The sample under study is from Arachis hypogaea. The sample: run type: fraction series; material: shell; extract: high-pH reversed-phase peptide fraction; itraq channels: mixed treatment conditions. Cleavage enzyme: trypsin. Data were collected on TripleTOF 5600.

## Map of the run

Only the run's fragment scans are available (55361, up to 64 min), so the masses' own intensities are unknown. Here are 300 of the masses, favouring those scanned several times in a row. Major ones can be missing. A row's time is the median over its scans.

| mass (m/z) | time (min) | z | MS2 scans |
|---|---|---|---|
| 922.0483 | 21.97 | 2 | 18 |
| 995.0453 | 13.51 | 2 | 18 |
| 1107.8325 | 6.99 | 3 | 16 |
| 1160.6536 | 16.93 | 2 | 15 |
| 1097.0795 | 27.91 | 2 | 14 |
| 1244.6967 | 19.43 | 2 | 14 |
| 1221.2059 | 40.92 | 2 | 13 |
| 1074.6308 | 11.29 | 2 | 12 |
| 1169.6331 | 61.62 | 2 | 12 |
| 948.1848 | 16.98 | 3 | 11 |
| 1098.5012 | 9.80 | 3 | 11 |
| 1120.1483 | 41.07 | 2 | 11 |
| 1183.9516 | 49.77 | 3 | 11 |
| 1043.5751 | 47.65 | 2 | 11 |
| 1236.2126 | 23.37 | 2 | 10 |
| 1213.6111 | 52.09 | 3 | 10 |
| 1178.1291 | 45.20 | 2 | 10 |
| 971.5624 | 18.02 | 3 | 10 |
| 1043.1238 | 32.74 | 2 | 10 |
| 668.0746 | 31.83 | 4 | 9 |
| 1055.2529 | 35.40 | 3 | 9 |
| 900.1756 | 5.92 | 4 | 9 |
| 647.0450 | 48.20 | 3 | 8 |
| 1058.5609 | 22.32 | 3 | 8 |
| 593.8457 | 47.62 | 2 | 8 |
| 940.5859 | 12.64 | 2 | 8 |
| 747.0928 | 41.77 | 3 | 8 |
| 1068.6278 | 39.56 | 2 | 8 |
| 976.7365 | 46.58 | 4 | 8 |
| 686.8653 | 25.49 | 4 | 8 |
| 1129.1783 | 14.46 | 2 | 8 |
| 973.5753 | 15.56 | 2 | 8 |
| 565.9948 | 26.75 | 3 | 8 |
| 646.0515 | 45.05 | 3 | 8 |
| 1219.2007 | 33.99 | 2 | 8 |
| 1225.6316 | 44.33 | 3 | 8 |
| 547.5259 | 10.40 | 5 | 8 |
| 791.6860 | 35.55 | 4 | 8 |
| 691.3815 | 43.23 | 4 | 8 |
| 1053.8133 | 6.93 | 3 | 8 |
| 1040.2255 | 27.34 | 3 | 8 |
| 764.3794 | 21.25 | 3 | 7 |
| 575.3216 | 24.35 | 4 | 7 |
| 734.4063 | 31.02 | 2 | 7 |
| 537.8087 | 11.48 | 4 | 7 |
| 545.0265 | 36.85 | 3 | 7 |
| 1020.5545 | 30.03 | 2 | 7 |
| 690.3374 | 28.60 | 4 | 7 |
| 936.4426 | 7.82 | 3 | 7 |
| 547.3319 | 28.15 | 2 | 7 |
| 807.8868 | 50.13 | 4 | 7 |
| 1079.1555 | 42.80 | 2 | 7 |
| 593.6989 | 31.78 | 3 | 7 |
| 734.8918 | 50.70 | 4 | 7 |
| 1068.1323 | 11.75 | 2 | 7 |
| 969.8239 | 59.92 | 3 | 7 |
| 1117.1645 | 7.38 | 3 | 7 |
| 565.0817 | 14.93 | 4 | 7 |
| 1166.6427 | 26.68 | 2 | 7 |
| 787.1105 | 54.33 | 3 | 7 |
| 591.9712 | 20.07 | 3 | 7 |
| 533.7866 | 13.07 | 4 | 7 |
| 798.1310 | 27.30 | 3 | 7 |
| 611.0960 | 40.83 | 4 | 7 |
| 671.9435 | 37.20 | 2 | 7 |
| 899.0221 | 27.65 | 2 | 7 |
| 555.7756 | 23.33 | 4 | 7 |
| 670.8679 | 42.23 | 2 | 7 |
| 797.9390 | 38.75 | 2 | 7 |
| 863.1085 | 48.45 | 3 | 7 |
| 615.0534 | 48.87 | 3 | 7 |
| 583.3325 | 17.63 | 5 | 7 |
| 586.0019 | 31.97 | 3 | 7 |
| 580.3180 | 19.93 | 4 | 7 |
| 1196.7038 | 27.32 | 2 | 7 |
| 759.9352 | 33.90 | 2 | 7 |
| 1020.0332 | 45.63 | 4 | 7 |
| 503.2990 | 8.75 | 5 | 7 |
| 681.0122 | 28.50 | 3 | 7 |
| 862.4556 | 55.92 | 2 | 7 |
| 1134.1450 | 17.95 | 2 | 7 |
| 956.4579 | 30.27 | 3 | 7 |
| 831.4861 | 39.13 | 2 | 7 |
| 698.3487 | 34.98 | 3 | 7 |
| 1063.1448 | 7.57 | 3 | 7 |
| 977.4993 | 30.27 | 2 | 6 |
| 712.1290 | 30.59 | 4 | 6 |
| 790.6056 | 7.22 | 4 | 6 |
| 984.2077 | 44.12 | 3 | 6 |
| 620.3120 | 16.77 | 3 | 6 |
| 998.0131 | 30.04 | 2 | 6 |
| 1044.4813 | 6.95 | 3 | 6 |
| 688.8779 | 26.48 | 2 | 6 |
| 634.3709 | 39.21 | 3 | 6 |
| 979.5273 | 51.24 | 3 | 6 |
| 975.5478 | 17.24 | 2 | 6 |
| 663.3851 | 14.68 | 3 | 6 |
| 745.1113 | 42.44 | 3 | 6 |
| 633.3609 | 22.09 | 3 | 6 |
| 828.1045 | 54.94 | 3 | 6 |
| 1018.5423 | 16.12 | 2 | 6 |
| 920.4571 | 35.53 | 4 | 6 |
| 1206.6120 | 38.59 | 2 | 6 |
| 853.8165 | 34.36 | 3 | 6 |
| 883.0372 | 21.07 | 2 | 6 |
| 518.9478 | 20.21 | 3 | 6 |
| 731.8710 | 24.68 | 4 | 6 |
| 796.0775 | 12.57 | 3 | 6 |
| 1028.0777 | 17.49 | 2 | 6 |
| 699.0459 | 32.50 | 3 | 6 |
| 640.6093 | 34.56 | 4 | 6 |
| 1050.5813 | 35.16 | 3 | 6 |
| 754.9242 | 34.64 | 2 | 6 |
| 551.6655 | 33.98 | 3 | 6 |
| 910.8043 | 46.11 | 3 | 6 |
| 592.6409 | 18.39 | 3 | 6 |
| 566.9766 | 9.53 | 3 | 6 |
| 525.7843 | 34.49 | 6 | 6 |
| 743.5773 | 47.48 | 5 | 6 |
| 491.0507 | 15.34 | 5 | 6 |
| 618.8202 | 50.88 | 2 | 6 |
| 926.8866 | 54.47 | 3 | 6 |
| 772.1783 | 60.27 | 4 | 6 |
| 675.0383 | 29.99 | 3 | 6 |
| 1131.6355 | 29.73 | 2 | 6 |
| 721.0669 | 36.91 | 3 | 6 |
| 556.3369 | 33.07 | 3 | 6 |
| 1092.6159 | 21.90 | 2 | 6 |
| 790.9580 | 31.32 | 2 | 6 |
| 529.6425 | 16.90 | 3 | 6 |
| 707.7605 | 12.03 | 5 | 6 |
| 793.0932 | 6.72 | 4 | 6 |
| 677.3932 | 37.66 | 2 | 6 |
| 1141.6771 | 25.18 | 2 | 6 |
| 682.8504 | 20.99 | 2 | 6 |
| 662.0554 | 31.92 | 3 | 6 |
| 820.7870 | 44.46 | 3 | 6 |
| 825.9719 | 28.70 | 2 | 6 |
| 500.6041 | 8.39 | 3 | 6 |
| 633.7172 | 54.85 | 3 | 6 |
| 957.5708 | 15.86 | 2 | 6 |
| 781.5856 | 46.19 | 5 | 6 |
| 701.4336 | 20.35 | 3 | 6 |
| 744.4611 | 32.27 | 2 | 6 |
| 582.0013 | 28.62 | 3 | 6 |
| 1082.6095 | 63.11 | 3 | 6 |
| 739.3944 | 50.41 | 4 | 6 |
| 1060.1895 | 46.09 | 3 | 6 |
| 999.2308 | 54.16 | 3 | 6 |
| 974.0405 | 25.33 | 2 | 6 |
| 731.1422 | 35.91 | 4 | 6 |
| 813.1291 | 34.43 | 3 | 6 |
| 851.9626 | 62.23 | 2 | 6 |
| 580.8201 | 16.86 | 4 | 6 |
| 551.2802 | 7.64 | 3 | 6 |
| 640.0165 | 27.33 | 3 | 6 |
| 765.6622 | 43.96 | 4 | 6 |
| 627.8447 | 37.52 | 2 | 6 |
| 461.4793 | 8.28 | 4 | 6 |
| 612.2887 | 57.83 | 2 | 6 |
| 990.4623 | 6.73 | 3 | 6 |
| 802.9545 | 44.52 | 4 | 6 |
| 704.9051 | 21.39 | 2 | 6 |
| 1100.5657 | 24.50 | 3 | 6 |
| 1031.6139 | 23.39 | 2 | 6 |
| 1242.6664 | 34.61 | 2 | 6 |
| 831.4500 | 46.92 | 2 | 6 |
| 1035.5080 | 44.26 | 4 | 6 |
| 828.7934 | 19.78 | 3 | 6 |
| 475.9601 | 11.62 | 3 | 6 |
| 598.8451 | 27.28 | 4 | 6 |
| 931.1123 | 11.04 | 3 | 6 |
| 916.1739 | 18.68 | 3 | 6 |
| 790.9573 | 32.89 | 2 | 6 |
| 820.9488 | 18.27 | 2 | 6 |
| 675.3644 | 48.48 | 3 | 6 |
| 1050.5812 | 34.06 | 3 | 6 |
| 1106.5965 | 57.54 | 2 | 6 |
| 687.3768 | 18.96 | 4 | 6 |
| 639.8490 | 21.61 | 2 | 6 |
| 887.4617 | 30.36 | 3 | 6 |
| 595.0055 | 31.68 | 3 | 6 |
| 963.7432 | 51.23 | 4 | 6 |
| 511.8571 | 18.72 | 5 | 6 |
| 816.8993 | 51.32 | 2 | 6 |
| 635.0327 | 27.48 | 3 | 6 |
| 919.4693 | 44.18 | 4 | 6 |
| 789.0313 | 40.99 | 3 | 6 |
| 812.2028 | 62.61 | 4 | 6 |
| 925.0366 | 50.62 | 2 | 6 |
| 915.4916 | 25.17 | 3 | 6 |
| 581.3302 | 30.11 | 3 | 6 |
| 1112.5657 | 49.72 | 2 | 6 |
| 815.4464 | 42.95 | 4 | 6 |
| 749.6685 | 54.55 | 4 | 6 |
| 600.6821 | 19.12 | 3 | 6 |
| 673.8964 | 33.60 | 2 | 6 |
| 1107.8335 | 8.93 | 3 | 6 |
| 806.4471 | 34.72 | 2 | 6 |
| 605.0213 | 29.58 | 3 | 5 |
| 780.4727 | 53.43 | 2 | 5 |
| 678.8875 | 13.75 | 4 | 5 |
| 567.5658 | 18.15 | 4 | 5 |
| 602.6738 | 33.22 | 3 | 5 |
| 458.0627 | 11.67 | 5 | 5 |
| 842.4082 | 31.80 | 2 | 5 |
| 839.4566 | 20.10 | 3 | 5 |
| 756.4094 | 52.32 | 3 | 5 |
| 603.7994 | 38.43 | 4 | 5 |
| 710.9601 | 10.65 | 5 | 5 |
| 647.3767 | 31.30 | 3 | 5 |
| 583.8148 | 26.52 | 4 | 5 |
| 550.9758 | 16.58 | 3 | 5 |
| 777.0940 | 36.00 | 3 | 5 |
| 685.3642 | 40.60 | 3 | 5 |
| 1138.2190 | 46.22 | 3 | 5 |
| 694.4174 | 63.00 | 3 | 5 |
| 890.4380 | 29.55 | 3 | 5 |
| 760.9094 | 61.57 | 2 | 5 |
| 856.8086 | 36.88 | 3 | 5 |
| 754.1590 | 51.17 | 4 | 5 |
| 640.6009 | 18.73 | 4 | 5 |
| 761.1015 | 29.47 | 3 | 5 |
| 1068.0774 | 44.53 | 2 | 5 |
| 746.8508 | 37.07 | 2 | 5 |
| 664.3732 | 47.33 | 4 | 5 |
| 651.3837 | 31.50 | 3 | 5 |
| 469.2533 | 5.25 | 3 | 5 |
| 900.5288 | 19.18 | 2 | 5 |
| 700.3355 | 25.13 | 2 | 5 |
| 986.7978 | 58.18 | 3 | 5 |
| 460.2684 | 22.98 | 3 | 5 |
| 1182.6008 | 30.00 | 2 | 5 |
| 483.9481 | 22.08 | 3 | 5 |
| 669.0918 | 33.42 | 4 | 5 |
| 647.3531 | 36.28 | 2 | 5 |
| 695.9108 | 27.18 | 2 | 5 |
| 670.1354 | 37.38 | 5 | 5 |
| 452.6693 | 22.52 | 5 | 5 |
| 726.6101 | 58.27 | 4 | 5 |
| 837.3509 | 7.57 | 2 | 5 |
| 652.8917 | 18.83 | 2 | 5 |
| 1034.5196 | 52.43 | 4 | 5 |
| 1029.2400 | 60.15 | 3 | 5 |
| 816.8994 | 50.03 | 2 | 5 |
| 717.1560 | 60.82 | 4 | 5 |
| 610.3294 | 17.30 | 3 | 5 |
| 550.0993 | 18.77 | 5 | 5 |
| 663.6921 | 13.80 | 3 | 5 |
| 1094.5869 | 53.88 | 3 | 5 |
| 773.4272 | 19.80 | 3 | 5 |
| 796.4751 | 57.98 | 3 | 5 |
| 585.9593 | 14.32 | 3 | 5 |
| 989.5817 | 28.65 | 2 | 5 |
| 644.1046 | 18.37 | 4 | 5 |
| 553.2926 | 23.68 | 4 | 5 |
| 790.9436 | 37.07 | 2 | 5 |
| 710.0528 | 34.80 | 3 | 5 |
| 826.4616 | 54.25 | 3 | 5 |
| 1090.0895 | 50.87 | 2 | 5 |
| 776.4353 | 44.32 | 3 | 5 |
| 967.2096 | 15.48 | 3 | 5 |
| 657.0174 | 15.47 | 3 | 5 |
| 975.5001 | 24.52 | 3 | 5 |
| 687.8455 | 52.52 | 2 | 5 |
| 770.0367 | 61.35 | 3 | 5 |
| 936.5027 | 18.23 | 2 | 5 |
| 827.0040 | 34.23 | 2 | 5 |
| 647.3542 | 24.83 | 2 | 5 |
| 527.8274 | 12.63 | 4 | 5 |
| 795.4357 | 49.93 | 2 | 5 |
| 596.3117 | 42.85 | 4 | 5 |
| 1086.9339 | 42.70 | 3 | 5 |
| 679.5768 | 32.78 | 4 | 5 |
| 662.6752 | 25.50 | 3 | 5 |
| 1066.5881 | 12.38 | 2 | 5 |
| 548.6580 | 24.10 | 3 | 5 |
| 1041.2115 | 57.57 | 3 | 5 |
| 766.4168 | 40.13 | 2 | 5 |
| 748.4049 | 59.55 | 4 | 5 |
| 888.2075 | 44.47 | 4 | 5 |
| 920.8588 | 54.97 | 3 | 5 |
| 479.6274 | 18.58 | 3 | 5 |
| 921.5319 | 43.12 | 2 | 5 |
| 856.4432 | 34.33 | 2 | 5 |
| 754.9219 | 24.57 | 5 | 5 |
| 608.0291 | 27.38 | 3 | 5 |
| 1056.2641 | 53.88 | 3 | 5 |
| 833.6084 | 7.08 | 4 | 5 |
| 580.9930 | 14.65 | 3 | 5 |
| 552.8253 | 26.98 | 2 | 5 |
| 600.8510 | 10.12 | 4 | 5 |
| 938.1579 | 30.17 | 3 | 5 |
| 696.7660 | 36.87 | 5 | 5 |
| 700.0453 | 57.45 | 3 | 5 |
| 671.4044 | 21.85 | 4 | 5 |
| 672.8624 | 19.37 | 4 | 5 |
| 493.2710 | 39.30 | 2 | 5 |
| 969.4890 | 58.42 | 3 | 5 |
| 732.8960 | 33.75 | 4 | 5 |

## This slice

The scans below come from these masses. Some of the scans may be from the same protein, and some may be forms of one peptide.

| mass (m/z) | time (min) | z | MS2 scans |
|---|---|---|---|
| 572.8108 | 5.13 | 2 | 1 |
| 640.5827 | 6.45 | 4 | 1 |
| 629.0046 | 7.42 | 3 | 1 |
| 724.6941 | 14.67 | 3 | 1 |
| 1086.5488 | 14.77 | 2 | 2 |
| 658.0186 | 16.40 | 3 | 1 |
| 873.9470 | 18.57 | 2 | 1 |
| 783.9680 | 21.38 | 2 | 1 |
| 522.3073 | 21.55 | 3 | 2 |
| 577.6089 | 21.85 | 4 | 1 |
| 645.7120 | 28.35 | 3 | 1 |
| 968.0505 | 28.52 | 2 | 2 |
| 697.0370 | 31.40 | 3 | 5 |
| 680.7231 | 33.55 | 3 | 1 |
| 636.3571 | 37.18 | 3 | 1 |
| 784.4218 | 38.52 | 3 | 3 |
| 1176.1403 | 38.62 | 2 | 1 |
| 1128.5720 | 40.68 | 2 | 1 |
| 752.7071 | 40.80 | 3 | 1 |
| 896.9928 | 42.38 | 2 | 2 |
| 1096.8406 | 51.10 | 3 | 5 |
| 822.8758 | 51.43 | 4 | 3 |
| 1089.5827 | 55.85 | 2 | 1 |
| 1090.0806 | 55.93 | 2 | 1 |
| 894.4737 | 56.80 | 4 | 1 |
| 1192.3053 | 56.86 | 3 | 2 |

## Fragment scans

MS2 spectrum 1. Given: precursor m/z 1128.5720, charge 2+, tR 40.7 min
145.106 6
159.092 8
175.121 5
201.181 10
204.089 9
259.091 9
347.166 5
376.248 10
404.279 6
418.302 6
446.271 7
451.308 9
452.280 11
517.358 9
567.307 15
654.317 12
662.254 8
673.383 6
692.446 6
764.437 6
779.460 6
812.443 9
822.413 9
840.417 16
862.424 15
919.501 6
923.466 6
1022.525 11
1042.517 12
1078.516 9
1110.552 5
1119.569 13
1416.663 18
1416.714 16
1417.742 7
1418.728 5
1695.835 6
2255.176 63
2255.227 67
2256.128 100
Best match: (+304.21)-FDSWPQITDVTVSEDGR
Posterior probability: 90%
Ion assignments: 159.09 = imm W | 175.12 = y1 | 347.17 = y3 | 452.28 = b1 | 567.31 = b2 | 822.41 = b4-H2O | 840.42 = b4 | 862.42 = y8

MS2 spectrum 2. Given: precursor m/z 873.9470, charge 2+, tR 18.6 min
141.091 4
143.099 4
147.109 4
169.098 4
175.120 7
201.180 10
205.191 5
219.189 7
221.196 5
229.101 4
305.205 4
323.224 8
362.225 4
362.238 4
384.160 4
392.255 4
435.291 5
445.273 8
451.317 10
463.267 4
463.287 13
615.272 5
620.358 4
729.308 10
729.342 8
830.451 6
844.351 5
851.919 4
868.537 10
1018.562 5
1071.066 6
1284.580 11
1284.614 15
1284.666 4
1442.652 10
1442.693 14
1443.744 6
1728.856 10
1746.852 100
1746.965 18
Best match: (+304.21)-GTPMVLDNNYYR
Posterior probability: 90%
Ion assignments: 175.12 = y1 | 362.24 = b1 | 435.29 = a2 | 445.27 = b2-H2O | 463.29 = b2 | 729.34 = y5 | 844.35 = y6 | 1018.56 = b7 | 1284.61 = y10

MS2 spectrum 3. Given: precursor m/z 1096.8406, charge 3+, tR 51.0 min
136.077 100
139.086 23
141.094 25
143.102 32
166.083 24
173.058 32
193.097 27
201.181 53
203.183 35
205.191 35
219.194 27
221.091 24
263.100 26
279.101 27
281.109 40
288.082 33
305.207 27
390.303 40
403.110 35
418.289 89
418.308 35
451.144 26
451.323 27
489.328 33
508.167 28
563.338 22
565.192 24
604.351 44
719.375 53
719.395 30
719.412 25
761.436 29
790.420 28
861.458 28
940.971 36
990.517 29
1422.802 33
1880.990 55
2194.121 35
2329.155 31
Best match: (+304.21)-IADDAAEK(+304.21)VEDDLGYDDGGYDGDDF
Posterior probability: 99%
Ion assignments: 136.08 = imm Y | 166.08 = y1 | 193.10 = internal GY-CO | 221.09 = internal GY | 263.10 = y2-H2O | 281.11 = y2 | 288.08 = internal DDG | 390.30 = a1 | 403.11 = internal DGDD | 418.29 = b1 | 451.14 = internal GYDD | 489.33 = b2 | 604.35 = b3 | 719.40 = b4 | 761.44 = b9^2 | 790.42 = b5 | 861.46 = b6 | 940.97 = b12^2 | 990.52 = b7 | 1422.80 = b8 | 1880.99 = b12 | 2329.16 = b16

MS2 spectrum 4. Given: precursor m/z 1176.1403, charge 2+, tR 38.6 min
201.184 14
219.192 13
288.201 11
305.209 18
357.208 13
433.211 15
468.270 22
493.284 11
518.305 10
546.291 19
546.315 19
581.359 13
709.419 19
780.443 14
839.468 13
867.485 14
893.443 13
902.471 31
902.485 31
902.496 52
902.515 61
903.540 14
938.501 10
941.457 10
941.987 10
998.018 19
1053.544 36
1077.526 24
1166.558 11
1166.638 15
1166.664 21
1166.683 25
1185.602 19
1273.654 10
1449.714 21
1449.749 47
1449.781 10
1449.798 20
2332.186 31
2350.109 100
Best match: (+304.21)-YLQASADIPADPPTHLPQI
Posterior probability: 99%
Ion assignments: 357.21 = y3 | 468.27 = b1 | 581.36 = b2 | 709.42 = b3 | 780.44 = b4 | 867.49 = b5 | 902.52 = y8 | 998.02 = b16^2 | 1053.54 = b7 | 1166.64 = b8 | 1449.75 = b11

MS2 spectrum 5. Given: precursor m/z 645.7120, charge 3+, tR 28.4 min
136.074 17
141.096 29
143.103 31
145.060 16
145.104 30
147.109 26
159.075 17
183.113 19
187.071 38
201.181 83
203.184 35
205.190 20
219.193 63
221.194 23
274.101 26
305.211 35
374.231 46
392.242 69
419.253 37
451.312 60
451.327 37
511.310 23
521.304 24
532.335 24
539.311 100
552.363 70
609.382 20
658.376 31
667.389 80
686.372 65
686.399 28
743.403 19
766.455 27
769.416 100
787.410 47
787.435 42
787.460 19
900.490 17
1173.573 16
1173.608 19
Best match: (+304.21)-NLLGEDLGPLGTK(+304.21)
Posterior probability: 90%
Ion assignments: 305.21 = tag ion | 419.25 = b1 | 451.31 = y1 | 532.34 = b2 | 552.36 = y2 | 609.38 = y3

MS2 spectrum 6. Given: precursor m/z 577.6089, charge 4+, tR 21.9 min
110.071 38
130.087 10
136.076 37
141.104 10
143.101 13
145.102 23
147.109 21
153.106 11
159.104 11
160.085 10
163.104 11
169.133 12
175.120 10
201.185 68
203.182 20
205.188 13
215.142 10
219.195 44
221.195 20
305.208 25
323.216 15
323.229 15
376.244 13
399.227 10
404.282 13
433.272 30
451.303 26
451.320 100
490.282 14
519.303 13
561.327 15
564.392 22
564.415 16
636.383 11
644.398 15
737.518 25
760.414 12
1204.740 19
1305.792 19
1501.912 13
Best match: (+304.21)-K(+304.21)PELQTPVEILK(+304.21)
Posterior probability: 99%
Ion assignments: 451.32 = y1 | 564.39 = y2 | 644.40 = b6-H2O^2 | 737.52 = b1 | 1204.74 = b5 | 1305.79 = b6 | 1501.91 = b8

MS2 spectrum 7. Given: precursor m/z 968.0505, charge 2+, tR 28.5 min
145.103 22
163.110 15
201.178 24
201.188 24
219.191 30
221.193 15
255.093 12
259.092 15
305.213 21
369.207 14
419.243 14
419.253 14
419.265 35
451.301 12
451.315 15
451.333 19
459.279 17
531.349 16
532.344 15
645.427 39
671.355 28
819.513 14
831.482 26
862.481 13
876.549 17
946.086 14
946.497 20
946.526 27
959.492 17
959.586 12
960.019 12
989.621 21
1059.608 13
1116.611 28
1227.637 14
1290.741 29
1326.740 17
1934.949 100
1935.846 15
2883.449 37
Same neutral mass as scan 5, in a different charge state and at about the same time. The peaks in common include scan 5's b1, b2 and y1.
Best match: (+304.21)-NLLGEDLGPLGTK(+304.21)
Posterior probability: 99%
Ion assignments: 305.21 = tag ion | 419.25 = b1 | 451.32 = y1 | 532.34 = b2 | 645.43 = b3 | 819.51 = y5 | 831.48 = b5 | 876.55 = y6 | 946.53 = b6 | 989.62 = y7 | 1059.61 = b7 | 1116.61 = b8 | 1290.74 = y10 | 1326.74 = b10

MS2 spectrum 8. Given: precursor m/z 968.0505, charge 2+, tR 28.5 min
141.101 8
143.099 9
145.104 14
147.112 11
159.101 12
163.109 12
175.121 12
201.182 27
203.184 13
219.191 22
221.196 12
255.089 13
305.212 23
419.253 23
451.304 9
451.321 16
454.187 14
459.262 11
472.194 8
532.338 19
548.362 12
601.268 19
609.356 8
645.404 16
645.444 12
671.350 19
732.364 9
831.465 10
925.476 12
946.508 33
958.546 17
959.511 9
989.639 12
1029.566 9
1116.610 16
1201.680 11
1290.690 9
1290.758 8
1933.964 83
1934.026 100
The same precursor as scan 7 and at about the same time. The peaks in common include scan 7's b1, b2, b6, b8, y1 and y7.
Best match: (+304.21)-NLLGEDLGPLGTK(+304.21)
Posterior probability: 90%
Ion assignments: 305.21 = tag ion | 419.25 = b1 | 451.32 = y1 | 532.34 = b2 | 946.51 = b6 | 989.64 = y7 | 1116.61 = b8 | 1290.69 = y10

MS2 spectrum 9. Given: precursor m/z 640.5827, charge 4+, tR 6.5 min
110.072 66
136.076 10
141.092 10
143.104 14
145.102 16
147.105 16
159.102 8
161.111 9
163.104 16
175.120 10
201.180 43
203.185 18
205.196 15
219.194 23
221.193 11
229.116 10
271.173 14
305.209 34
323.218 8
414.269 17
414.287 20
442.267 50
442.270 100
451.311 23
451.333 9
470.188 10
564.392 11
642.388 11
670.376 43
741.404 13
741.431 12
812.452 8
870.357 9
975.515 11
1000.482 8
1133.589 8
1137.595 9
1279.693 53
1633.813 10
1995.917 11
Best match: (+304.21)-HVEAANAEERPNEEDLK(+304.21)
Posterior probability: 99%
Ion assignments: 110.07 = imm H | 229.12 = internal VE | 271.17 = b2^2 | 305.21 = tag ion | 414.27 = a1 | 442.27 = b1 | 451.31 = y1 | 470.19 = internal PNEE | 564.39 = y2 | 642.39 = a3 | 670.38 = b3 | 741.43 = b4 | 812.45 = b5 | 1633.81 = y11 | 1995.92 = b15

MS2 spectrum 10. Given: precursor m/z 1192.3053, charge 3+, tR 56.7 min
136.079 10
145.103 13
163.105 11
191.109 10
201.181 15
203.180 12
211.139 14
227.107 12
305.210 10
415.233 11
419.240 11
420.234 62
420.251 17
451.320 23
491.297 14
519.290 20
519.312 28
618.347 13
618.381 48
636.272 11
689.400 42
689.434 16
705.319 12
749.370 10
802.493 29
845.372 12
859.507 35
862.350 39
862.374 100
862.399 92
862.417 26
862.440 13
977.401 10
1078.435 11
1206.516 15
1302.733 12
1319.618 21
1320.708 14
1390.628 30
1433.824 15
Best match: (+304.21)-DVVAIGIGGSFLGPLFVHTALQTDPEASESSR
Posterior probability: 90%
Ion assignments: 305.21 = tag ion | 415.23 = internal FLGP | 420.23 = b1 | 519.31 = b2 | 618.38 = b3 | 689.40 = b4 | 802.49 = b5 | 845.37 = y8-NH3 | 859.51 = b6 | 862.40 = y8 | 977.40 = y9 | 1206.52 = y11 | 1302.73 = b11-H2O | 1319.62 = y12 | 1390.63 = y13 | 1433.82 = b12

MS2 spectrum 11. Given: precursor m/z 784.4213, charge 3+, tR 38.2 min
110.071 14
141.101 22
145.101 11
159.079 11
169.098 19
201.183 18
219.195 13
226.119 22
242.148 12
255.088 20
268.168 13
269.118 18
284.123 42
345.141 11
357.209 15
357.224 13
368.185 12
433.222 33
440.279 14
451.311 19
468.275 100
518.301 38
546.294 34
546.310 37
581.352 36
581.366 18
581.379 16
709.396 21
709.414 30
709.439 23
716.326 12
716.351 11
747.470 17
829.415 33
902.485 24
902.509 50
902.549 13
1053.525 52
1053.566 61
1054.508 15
The same neutral mass as scan 4, at another charge and at about the same time. The peaks in common include scan 4's b1, b2, b3, b7, y3 and y8.
Best match: (+304.21)-YLQASADIPADPPTHLPQI
Posterior probability: 90%
Ion assignments: 110.07 = imm H | 242.15 = y2-H2O | 284.12 = internal PAD | 345.14 = internal ASAD | 357.21 = y3 | 433.22 = internal PPTH | 440.28 = a1 | 468.28 = b1 | 581.37 = b2 | 709.41 = b3 | 902.51 = y8 | 1053.57 = b7

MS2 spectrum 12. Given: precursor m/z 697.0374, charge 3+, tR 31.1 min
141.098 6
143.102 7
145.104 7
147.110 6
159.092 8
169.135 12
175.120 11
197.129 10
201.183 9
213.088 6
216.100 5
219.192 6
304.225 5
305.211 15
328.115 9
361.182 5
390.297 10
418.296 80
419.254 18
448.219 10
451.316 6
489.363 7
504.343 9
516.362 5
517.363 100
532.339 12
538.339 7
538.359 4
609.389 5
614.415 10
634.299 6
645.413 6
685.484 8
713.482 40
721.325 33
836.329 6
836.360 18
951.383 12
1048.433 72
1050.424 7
Best match: (+304.21)-IVPVLSQPDDSWSGER
Posterior probability: 99%
Ion assignments: 159.09 = imm W | 169.14 = internal VP-CO | 175.12 = y1 | 197.13 = internal VP | 213.09 = internal PD | 216.10 = y4-NH3^2 | 305.21 = tag ion | 328.12 = internal PDD | 361.18 = y3 | 390.30 = a1 | 418.30 = b1 | 448.22 = y4 | 489.36 = a2 | 517.36 = b2 | 614.42 = b3 | 634.30 = y5 | 713.48 = b4 | 721.33 = y6 | 836.36 = y7 | 951.38 = y8 | 1048.43 = y9

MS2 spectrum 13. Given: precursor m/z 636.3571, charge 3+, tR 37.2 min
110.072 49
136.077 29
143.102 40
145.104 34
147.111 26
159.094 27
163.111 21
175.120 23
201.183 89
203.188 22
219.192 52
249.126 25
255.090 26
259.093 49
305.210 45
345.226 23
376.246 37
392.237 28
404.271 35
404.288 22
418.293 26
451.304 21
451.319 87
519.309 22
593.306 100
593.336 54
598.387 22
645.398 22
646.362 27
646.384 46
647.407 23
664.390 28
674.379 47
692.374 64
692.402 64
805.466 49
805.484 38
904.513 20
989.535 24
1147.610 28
Best match: (+304.21)-SSNVLIFEDFK(+304.21)
Posterior probability: 95%
Ion assignments: 305.21 = tag ion | 392.24 = b1 | 451.32 = y1 | 598.39 = y2 | 664.39 = a4 | 674.38 = b4-H2O | 692.40 = b4 | 805.47 = b5 | 989.54 = y5

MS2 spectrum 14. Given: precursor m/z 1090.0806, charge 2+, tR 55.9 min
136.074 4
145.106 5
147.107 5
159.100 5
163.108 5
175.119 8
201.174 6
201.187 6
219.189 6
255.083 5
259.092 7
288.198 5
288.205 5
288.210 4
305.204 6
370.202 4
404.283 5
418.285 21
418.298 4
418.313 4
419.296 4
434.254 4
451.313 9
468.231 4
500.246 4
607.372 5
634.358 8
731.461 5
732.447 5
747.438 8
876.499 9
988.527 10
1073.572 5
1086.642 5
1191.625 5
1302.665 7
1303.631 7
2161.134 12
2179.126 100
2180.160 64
Best match: (+304.21)-ISELESQVSQLQEDLR selected as M+1
Posterior probability: 80%
Ion assignments: 175.12 = y1 | 288.21 = y2 | 418.30 = b1 | 876.50 = b5 | 1073.57 = b7-H2O | 1302.67 = y11

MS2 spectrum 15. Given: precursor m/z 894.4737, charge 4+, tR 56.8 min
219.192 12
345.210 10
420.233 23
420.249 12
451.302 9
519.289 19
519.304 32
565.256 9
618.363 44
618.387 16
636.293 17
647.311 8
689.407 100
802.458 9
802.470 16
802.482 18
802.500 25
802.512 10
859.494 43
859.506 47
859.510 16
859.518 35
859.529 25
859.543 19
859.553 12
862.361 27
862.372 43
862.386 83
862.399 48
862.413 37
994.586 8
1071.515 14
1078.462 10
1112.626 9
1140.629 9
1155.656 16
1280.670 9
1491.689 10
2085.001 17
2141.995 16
Same neutral mass as scan 10, at another charge and at about the same time. Shared peaks include that scan's b1, b2, b3, b4, b5, b6 and y8.
Best match: (+304.21)-DVVAIGIGGSFLGPLFVHTALQTDPEASESSR
Posterior probability: 90%
Ion assignments: 420.23 = b1 | 519.30 = b2 | 565.26 = y5 | 618.39 = b3 | 636.29 = y6 | 689.41 = b4 | 802.50 = b5 | 859.52 = b6 | 862.39 = y8 | 1071.52 = y20^2 | 1078.46 = y10 | 1155.66 = b10-H2O | 1491.69 = y14 | 2085.00 = y19

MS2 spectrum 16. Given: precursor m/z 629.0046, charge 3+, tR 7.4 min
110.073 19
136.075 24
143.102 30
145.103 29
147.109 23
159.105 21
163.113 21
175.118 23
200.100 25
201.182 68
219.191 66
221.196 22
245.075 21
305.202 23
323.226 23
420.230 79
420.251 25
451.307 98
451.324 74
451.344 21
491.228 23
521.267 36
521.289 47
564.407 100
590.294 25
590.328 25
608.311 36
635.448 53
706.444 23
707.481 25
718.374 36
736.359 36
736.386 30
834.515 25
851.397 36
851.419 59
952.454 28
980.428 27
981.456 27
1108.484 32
Best match: (+304.21)-DTSQDEAGAAAIK(+304.21)
Posterior probability: 99%
Ion assignments: 451.32 = y1 | 521.29 = b2 | 564.41 = y2 | 608.31 = b3 | 635.45 = y3 | 718.37 = b4-H2O | 736.39 = b4 | 851.40 = b5 | 952.45 = a6 | 980.43 = b6

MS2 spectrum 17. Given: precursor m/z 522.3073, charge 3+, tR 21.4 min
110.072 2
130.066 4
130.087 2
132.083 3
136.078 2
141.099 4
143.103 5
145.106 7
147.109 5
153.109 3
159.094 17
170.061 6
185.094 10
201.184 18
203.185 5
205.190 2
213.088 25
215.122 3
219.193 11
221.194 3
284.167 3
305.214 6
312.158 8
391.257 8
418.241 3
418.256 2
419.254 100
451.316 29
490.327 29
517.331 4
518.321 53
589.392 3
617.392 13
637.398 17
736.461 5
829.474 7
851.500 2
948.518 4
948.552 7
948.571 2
Best match: (+304.21)-NVVPDVWK(+304.21)
Posterior probability: 99%
Ion assignments: 159.09 = imm W | 185.09 = internal PD-CO | 213.09 = internal PD | 305.21 = tag ion | 312.16 = internal VPD | 391.26 = a1 | 419.25 = b1 | 451.32 = y1 | 490.33 = a2 | 518.32 = b2 | 589.39 = a3 | 617.39 = b3 | 637.40 = y2 | 736.46 = y3 | 829.47 = b5 | 851.50 = y4 | 948.55 = y5

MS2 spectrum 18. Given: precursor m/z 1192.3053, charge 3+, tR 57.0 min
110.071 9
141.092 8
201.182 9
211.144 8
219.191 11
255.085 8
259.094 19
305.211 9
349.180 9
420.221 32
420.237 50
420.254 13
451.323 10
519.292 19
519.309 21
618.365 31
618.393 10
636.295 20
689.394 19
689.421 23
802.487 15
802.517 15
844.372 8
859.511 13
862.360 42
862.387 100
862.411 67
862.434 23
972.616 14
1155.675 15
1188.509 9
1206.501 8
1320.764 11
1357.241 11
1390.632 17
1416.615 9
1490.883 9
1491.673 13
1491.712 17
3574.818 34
The same precursor as scan 10 and at about the same time. Recurring here: scan 10's b1, b2, b5, b6, y8, y11 and y13.
Best match: (+304.21)-DVVAIGIGGSFLGPLFVHTALQTDPEASESSR
Posterior probability: 90%
Ion assignments: 110.07 = imm H | 211.14 = internal PL | 305.21 = tag ion | 349.18 = y3 | 420.24 = b1 | 519.31 = b2 | 618.37 = b3 | 636.30 = y6 | 689.42 = b4 | 802.49 = b5 | 844.37 = y8-H2O | 859.51 = b6 | 862.39 = y8 | 972.62 = b7 | 1155.68 = b10-H2O | 1188.51 = y11-H2O | 1206.50 = y11 | 1320.76 = b11 | 1357.24 = b24^2 | 1390.63 = y13 | 1491.67 = y14

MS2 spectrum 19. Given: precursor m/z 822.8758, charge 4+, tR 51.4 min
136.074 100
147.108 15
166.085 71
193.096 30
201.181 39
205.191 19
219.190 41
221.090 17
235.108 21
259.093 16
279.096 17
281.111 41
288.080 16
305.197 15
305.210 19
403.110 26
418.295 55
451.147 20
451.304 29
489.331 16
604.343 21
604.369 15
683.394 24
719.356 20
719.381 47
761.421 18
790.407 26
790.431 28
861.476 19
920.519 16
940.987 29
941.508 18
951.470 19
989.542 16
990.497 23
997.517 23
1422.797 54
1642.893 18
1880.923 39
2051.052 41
Same neutral mass as scan 3, at another charge and at about the same time. The peaks in common include that scan's b4, b5, b7, b8, b9^2, b12^2, y1 and y2.
Best match: (+304.21)-IADDAAEK(+304.21)VEDDLGYDDGGYDGDDF
Posterior probability: 99%
Ion assignments: 136.07 = imm Y | 166.09 = y1 | 193.10 = internal GY-CO | 221.09 = internal GY | 279.10 = internal YD | 281.11 = y2 | 288.08 = internal DDG | 305.21 = tag ion | 403.11 = internal DGDD | 418.30 = b1 | 489.33 = b2 | 604.37 = b3 | 719.38 = b4 | 761.42 = b9^2 | 790.43 = b5 | 940.99 = b12^2 | 990.50 = b7 | 997.52 = b13^2 | 1422.80 = b8 | 1880.92 = b12 | 2051.05 = b14

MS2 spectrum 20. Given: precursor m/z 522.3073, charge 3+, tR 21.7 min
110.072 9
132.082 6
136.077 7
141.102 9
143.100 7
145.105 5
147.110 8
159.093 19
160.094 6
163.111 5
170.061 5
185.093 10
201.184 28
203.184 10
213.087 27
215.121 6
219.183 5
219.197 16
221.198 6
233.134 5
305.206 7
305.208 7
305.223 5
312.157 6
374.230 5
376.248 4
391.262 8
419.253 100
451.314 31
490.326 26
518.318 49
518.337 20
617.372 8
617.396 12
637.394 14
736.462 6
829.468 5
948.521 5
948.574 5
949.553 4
The same precursor as scan 17 and at about the same time. The peaks in common include that scan's b1, b2, b5, y1, y2 and y3.
Best match: (+304.21)-NVVPDVWK(+304.21)
Posterior probability: 99%
Ion assignments: 159.09 = imm W | 160.09 = imm W+i | 185.09 = internal PD-CO | 213.09 = internal PD | 391.26 = a1 | 419.25 = b1 | 451.31 = y1 | 490.33 = a2 | 518.32 = b2 | 637.39 = y2 | 736.46 = y3 | 829.47 = b5

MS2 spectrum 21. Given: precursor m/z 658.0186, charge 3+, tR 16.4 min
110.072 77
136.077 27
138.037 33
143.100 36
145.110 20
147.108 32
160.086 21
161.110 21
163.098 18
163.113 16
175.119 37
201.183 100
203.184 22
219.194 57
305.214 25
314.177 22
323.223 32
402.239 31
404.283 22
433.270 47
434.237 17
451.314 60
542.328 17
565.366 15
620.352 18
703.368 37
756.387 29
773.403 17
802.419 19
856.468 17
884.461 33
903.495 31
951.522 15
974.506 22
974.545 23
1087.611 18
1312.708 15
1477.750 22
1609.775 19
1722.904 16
Best match: (+304.21)-QHGEQLATVVSDNLR selected as M+1
Posterior probability: 98%
Ion assignments: 110.07 = imm H | 175.12 = y1 | 305.21 = tag ion | 314.18 = b3^2 | 402.24 = y3 | 433.27 = b1 | 542.33 = a2 | 703.37 = y6 | 756.39 = b4 | 884.46 = b5 | 903.50 = y8 | 974.55 = y9 | 1087.61 = y10

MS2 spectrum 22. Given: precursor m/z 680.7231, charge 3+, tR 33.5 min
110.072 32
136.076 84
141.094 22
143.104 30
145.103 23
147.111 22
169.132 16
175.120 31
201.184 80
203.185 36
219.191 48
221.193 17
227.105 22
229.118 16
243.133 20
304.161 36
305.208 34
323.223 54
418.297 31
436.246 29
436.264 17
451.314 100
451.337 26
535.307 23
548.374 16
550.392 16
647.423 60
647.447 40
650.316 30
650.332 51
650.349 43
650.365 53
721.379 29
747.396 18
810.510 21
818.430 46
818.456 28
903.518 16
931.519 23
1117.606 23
Best match: (+304.21)-MVDPALEGLYPVK(+304.21)
Posterior probability: 99%
Ion assignments: 136.08 = imm Y | 436.25 = b1 | 451.31 = y1 | 550.39 = y2 | 647.45 = y3 | 650.35 = b3 | 747.40 = b4 | 810.51 = y4 | 818.43 = b5 | 931.52 = b6 | 1117.61 = b8

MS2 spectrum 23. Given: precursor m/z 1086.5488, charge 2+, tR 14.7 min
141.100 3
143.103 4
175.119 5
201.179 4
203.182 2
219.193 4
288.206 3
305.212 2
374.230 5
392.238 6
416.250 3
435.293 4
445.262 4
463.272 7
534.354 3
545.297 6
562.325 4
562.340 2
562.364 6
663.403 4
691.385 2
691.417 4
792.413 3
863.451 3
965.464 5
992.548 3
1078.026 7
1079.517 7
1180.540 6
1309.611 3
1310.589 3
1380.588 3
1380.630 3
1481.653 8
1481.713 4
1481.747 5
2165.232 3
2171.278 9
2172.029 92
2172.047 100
Best match: (+304.21)-SAVETAETNYQEEQIR
Posterior probability: 99%
Ion assignments: 175.12 = y1 | 288.21 = y2 | 305.21 = tag ion | 392.24 = b1 | 435.29 = a2 | 445.26 = b2-H2O | 463.27 = b2 | 534.35 = a3 | 545.30 = y4 | 562.34 = b3 | 691.39 = b4 | 965.46 = y7 | 1078.03 = p-NH3^2 | 1079.52 = y8 | 1180.54 = y9 | 1309.61 = y10 | 1380.63 = y11 | 1481.71 = y12 | 2172.05 = p

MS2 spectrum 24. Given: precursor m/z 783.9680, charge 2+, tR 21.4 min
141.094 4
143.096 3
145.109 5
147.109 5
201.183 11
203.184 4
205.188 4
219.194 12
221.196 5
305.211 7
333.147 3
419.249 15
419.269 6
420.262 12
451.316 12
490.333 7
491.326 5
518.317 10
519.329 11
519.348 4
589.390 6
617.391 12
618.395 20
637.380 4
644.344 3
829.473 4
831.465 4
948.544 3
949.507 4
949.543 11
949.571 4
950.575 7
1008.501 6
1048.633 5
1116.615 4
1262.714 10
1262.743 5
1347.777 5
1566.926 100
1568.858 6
Best match: (+304.21)-NVVPDVWK(+304.21) selected as M+2
Posterior probability: 98%
Ion assignments: 305.21 = tag ion | 419.25 = b1 | 451.32 = y1 | 490.33 = a2 | 518.32 = b2 | 589.39 = a3 | 617.39 = b3 | 618.40 = b3+i | 829.47 = b5 | 948.54 = y5 | 949.54 = y5+i

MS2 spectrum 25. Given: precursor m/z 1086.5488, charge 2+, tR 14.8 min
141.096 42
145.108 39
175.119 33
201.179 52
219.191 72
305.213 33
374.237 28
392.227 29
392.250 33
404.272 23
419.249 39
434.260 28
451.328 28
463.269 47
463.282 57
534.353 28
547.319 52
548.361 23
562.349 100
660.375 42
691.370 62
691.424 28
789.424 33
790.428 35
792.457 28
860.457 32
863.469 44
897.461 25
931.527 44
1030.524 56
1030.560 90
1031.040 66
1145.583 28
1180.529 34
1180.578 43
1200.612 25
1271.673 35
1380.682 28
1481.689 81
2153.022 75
The same precursor as scan 23 and at about the same time. Recurring here: scan 23's b2, b3, y1 and y12.
Best match: (+304.21)-SAVETAETNYQEEQIR
Posterior probability: 90%
Ion assignments: 175.12 = y1 | 305.21 = tag ion | 392.25 = b1 | 463.28 = b2 | 534.35 = a3 | 562.35 = b3 | 863.47 = b6 | 1481.69 = y12

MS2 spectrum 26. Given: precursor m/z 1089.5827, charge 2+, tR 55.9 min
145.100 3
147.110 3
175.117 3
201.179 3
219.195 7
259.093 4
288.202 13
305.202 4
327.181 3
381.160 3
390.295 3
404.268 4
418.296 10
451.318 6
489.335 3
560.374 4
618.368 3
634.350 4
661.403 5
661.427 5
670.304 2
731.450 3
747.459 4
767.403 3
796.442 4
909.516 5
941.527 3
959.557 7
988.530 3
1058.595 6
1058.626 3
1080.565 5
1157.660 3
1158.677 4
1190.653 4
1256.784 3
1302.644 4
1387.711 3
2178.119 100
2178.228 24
Best match: (+304.21)-ISELESQVSQLQEDLR
Posterior probability: 90%
Ion assignments: 175.12 = y1 | 288.20 = y2 | 390.30 = a1 | 418.30 = b1 | 747.46 = b4 | 1080.57 = p-H2O^2 | 1190.65 = b8 | 1302.64 = y11 | 1387.71 = b10-H2O

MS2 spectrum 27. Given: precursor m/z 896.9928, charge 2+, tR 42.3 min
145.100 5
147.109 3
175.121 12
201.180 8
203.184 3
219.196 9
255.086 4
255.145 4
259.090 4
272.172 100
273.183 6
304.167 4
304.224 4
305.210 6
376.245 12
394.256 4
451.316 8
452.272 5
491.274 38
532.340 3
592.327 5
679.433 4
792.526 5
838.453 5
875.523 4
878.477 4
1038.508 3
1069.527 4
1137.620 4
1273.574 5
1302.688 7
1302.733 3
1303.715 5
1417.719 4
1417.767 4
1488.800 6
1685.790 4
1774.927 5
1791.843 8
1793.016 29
Best match: (+304.21)-AN(+0.98)TFVAEVLGVDPR
Posterior probability: 99%
Ion assignments: 175.12 = y1 | 255.15 = y2-NH3 | 272.17 = y2 | 305.21 = tag ion | 376.25 = b1 | 491.27 = b2 | 592.33 = b3 | 838.45 = b5 | 1137.62 = b8 | 1302.69 = y12 | 1417.72 = y13

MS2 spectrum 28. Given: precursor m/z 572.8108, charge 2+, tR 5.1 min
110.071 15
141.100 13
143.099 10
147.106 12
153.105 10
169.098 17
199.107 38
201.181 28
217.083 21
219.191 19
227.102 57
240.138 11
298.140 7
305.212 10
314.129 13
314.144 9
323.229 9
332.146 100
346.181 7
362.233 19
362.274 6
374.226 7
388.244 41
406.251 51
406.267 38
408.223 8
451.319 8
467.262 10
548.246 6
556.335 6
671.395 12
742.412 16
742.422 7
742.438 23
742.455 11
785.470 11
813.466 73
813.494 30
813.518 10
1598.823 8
Best match: (+304.21)-TPAPAAPES
Posterior probability: 99%
Ion assignments: 217.08 = y2-H2O | 298.14 = internal APE | 305.21 = tag ion | 314.13 = y3-H2O | 332.15 = y3 | 406.27 = b1 | 408.22 = internal PAPAA | 556.34 = b3-H2O | 671.40 = b4 | 742.44 = b5 | 813.47 = b6

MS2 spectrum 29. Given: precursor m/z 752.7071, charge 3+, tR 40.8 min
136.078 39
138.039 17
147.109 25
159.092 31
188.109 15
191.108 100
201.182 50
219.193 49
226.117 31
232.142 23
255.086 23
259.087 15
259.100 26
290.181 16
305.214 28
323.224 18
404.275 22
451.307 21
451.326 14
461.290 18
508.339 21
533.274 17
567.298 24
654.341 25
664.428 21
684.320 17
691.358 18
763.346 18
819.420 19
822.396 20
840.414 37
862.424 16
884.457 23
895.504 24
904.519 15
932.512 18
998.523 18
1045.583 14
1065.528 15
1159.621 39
The same neutral mass as scan 1, at another charge and at about the same time. Recurring here: that scan's b2, b4 and y8.
Best match: (+304.21)-FDSWPQITDVTVSEDGR
Posterior probability: 90%
Ion assignments: 159.09 = imm W | 232.14 = y2 | 305.21 = tag ion | 567.30 = b2 | 654.34 = b3 | 763.35 = y7 | 822.40 = b4-H2O | 840.41 = b4 | 862.42 = y8 | 1065.53 = b6

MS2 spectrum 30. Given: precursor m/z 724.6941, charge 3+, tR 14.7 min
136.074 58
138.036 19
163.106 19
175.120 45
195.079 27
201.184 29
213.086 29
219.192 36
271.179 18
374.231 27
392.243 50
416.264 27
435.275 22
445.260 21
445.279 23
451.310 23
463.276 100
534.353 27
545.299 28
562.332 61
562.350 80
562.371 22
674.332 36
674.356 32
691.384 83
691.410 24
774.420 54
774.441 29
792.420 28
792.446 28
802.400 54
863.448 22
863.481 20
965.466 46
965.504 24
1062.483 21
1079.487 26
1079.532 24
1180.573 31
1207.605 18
The same neutral mass as scan 23, in a different charge state and at about the same time. The peaks in common include that scan's b1, b2, b3, b4, y1, y4, y7 and y8.
Best match: (+304.21)-SAVETAETNYQEEQIR
Posterior probability: 99%
Ion assignments: 136.07 = imm Y | 175.12 = y1 | 271.18 = y2-NH3 | 392.24 = b1 | 416.26 = y3 | 445.28 = b2-H2O | 463.28 = b2 | 534.35 = a3 | 545.30 = y4 | 562.35 = b3 | 674.36 = y5 | 691.38 = b4 | 774.42 = b5-H2O | 792.45 = b5 | 802.40 = y6 | 863.48 = b6 | 965.47 = y7 | 1062.48 = y8-NH3 | 1079.53 = y8 | 1180.57 = y9 | 1207.61 = b9

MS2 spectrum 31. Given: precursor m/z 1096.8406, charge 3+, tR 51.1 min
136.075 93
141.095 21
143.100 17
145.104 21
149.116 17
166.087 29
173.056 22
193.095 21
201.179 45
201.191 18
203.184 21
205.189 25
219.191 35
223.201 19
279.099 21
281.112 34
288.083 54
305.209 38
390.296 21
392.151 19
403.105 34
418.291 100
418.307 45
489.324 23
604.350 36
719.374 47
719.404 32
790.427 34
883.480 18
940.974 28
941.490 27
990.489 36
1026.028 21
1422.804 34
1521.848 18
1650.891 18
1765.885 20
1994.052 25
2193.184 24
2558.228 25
Same precursor as scan 3 and at about the same time. Recurring here: that scan's b1, b2, b3, b5, b8, b12^2, y1 and y2.
Best match: (+304.21)-IADDAAEK(+304.21)VEDDLGYDDGGYDGDDF
Posterior probability: 99%
Ion assignments: 136.08 = imm Y | 166.09 = y1 | 281.11 = y2 | 305.21 = tag ion | 390.30 = a1 | 403.11 = internal DGDD | 418.29 = b1 | 489.32 = b2 | 604.35 = b3 | 719.37 = b4 | 790.43 = b5 | 883.48 = b11^2 | 940.97 = b12^2 | 990.49 = b7 | 1026.03 = b14^2 | 1422.80 = b8 | 1521.85 = b9 | 1650.89 = b10 | 1994.05 = b13 | 2558.23 = b19

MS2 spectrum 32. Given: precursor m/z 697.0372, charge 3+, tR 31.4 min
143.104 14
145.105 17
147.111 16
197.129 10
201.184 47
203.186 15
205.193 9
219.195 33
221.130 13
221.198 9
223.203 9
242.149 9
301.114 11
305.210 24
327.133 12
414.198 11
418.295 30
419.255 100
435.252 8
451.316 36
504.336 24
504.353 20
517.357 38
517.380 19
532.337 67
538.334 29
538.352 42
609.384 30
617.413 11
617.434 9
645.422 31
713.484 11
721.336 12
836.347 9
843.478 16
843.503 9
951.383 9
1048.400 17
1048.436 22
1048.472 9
Same precursor as scan 12 and at about the same time. The peaks in common include that scan's b1, b2, b4, y6, y7, y8 and y9.
Best match: (+304.21)-IVPVLSQPDDSWSGER
Posterior probability: 90%
Ion assignments: 305.21 = tag ion | 418.30 = b1 | 517.36 = b2 | 713.48 = b4 | 721.34 = y6 | 836.35 = y7 | 951.38 = y8 | 1048.44 = y9

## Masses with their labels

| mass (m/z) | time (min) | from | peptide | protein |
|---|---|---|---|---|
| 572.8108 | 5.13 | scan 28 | (+304.21)-TPAPAAPES | non-specific protein-tyrosine kinase (A0A6B9VEA7) |
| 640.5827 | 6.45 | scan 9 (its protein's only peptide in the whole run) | (+304.21)-HVEAANAEERPNEEDLK(+304.21) | SKP1-like protein (A0A444WUM1) (rests on one peptide) |
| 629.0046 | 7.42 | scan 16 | (+304.21)-DTSQDEAGAAAIK(+304.21) | HP domain-containing protein (A0A445DHR0) |
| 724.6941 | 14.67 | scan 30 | (+304.21)-SAVETAETNYQEEQIR | Interactor of constitutive active ROPs 3 (A0A445E4N7) |
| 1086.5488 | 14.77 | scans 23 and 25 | (+304.21)-SAVETAETNYQEEQIR | Interactor of constitutive active ROPs 3 (A0A445E4N7) |
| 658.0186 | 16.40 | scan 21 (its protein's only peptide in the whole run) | (+304.21)-QHGEQLATVVSDNLR selected as M+1 | YbaK/aminoacyl-tRNA synthetase-associated domain-containing protein (A0A445C9R6) (rests on one peptide) |
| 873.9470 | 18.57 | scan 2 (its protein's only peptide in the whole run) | (+304.21)-GTPMVLDNNYYR | Peroxidase (A0A445AXH1) (rests on one peptide) |
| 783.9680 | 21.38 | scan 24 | (+304.21)-NVVPDVWK(+304.21) selected as M+2 | Glucose-6-phosphate isomerase (A0A444X813) |
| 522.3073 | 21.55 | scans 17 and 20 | (+304.21)-NVVPDVWK(+304.21) | Glucose-6-phosphate isomerase (A0A444X813) |
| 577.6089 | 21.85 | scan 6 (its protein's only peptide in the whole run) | (+304.21)-K(+304.21)PELQTPVEILK(+304.21) | Acyl-coenzyme A oxidase (A0A444ZXA6) (rests on one peptide) |
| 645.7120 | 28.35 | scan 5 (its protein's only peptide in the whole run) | (+304.21)-NLLGEDLGPLGTK(+304.21) | MADS-box protein (A0A445DB48) (rests on one peptide) |
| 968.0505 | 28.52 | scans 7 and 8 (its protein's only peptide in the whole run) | (+304.21)-NLLGEDLGPLGTK(+304.21) | MADS-box protein (A0A445DB48) (rests on one peptide) |
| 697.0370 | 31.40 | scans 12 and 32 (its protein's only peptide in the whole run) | (+304.21)-IVPVLSQPDDSWSGER | FAD-binding FR-type domain-containing protein (A0A445BET8) (rests on one peptide) |
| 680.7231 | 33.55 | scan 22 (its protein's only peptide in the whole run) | (+304.21)-MVDPALEGLYPVK(+304.21) | Protein kinase domain-containing protein (A0A445ACU4) (rests on one peptide) |
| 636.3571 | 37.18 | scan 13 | (+304.21)-SSNVLIFEDFK(+304.21) | non-specific protein-tyrosine kinase (A0A6B9VEA7) |
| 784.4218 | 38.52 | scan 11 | (+304.21)-YLQASADIPADPPTHLPQI | Glucose-6-phosphate isomerase (A0A444X813) |
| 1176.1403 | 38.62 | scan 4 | (+304.21)-YLQASADIPADPPTHLPQI | Glucose-6-phosphate isomerase (A0A444X813) |
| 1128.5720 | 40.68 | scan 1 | (+304.21)-FDSWPQITDVTVSEDGR | HP domain-containing protein (A0A445DHR0) |
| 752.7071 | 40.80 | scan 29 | (+304.21)-FDSWPQITDVTVSEDGR | HP domain-containing protein (A0A445DHR0) |
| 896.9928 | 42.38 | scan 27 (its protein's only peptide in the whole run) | (+304.21)-AN(+0.98)TFVAEVLGVDPR | Malate dehydrogenase (A0A444ZAV9) (rests on one peptide) |
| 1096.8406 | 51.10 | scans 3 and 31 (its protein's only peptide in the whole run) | (+304.21)-IADDAAEK(+304.21)VEDDLGYDDGGYDGDDF | C2 domain-containing protein (A0A445CZ41) (rests on one peptide) |
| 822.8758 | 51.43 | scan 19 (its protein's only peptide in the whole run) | (+304.21)-IADDAAEK(+304.21)VEDDLGYDDGGYDGDDF | C2 domain-containing protein (A0A445CZ41) (rests on one peptide) |
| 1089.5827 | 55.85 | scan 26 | (+304.21)-ISELESQVSQLQEDLR | Interactor of constitutive active ROPs 3 (A0A445E4N7) |
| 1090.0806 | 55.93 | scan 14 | (+304.21)-ISELESQVSQLQEDLR selected as M+1 (uncertain) | Interactor of constitutive active ROPs 3 (A0A445E4N7), if the peptide is right |
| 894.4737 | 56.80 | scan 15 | (+304.21)-DVVAIGIGGSFLGPLFVHTALQTDPEASESSR | Glucose-6-phosphate isomerase (A0A444X813) |
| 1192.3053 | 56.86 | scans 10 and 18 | (+304.21)-DVVAIGIGGSFLGPLFVHTALQTDPEASESSR | Glucose-6-phosphate isomerase (A0A444X813) |

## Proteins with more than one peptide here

- Scans 1, 16 and 29: 2 peptides of HP domain-containing protein (Ahy_A04g020442, A0A445DHR0). These scans cover residues 72-84 and 338-354 of its 966 residues.
- Scans 4, 10, 11, 15, 17, 18, 20 and 24: 3 peptides of Glucose-6-phosphate isomerase (Ahy_B10g105390, A0A444X813). These scans cover residues 114-121, 148-179 and 550-568 of its 568 residues.
- Scans 13 and 28: 2 peptides of non-specific protein-tyrosine kinase (DS421_19g668730, A0A6B9VEA7). These scans cover residues 206-216 and 355-363 of its 363 residues.
- Scans 23, 25, 26 and 30: 2 peptides of Interactor of constitutive active ROPs 3 (Ahy_A03g016829, A0A445E4N7). These scans cover residues 83-98 and 334-349 of its 611 residues. Scan 14 may belong here too.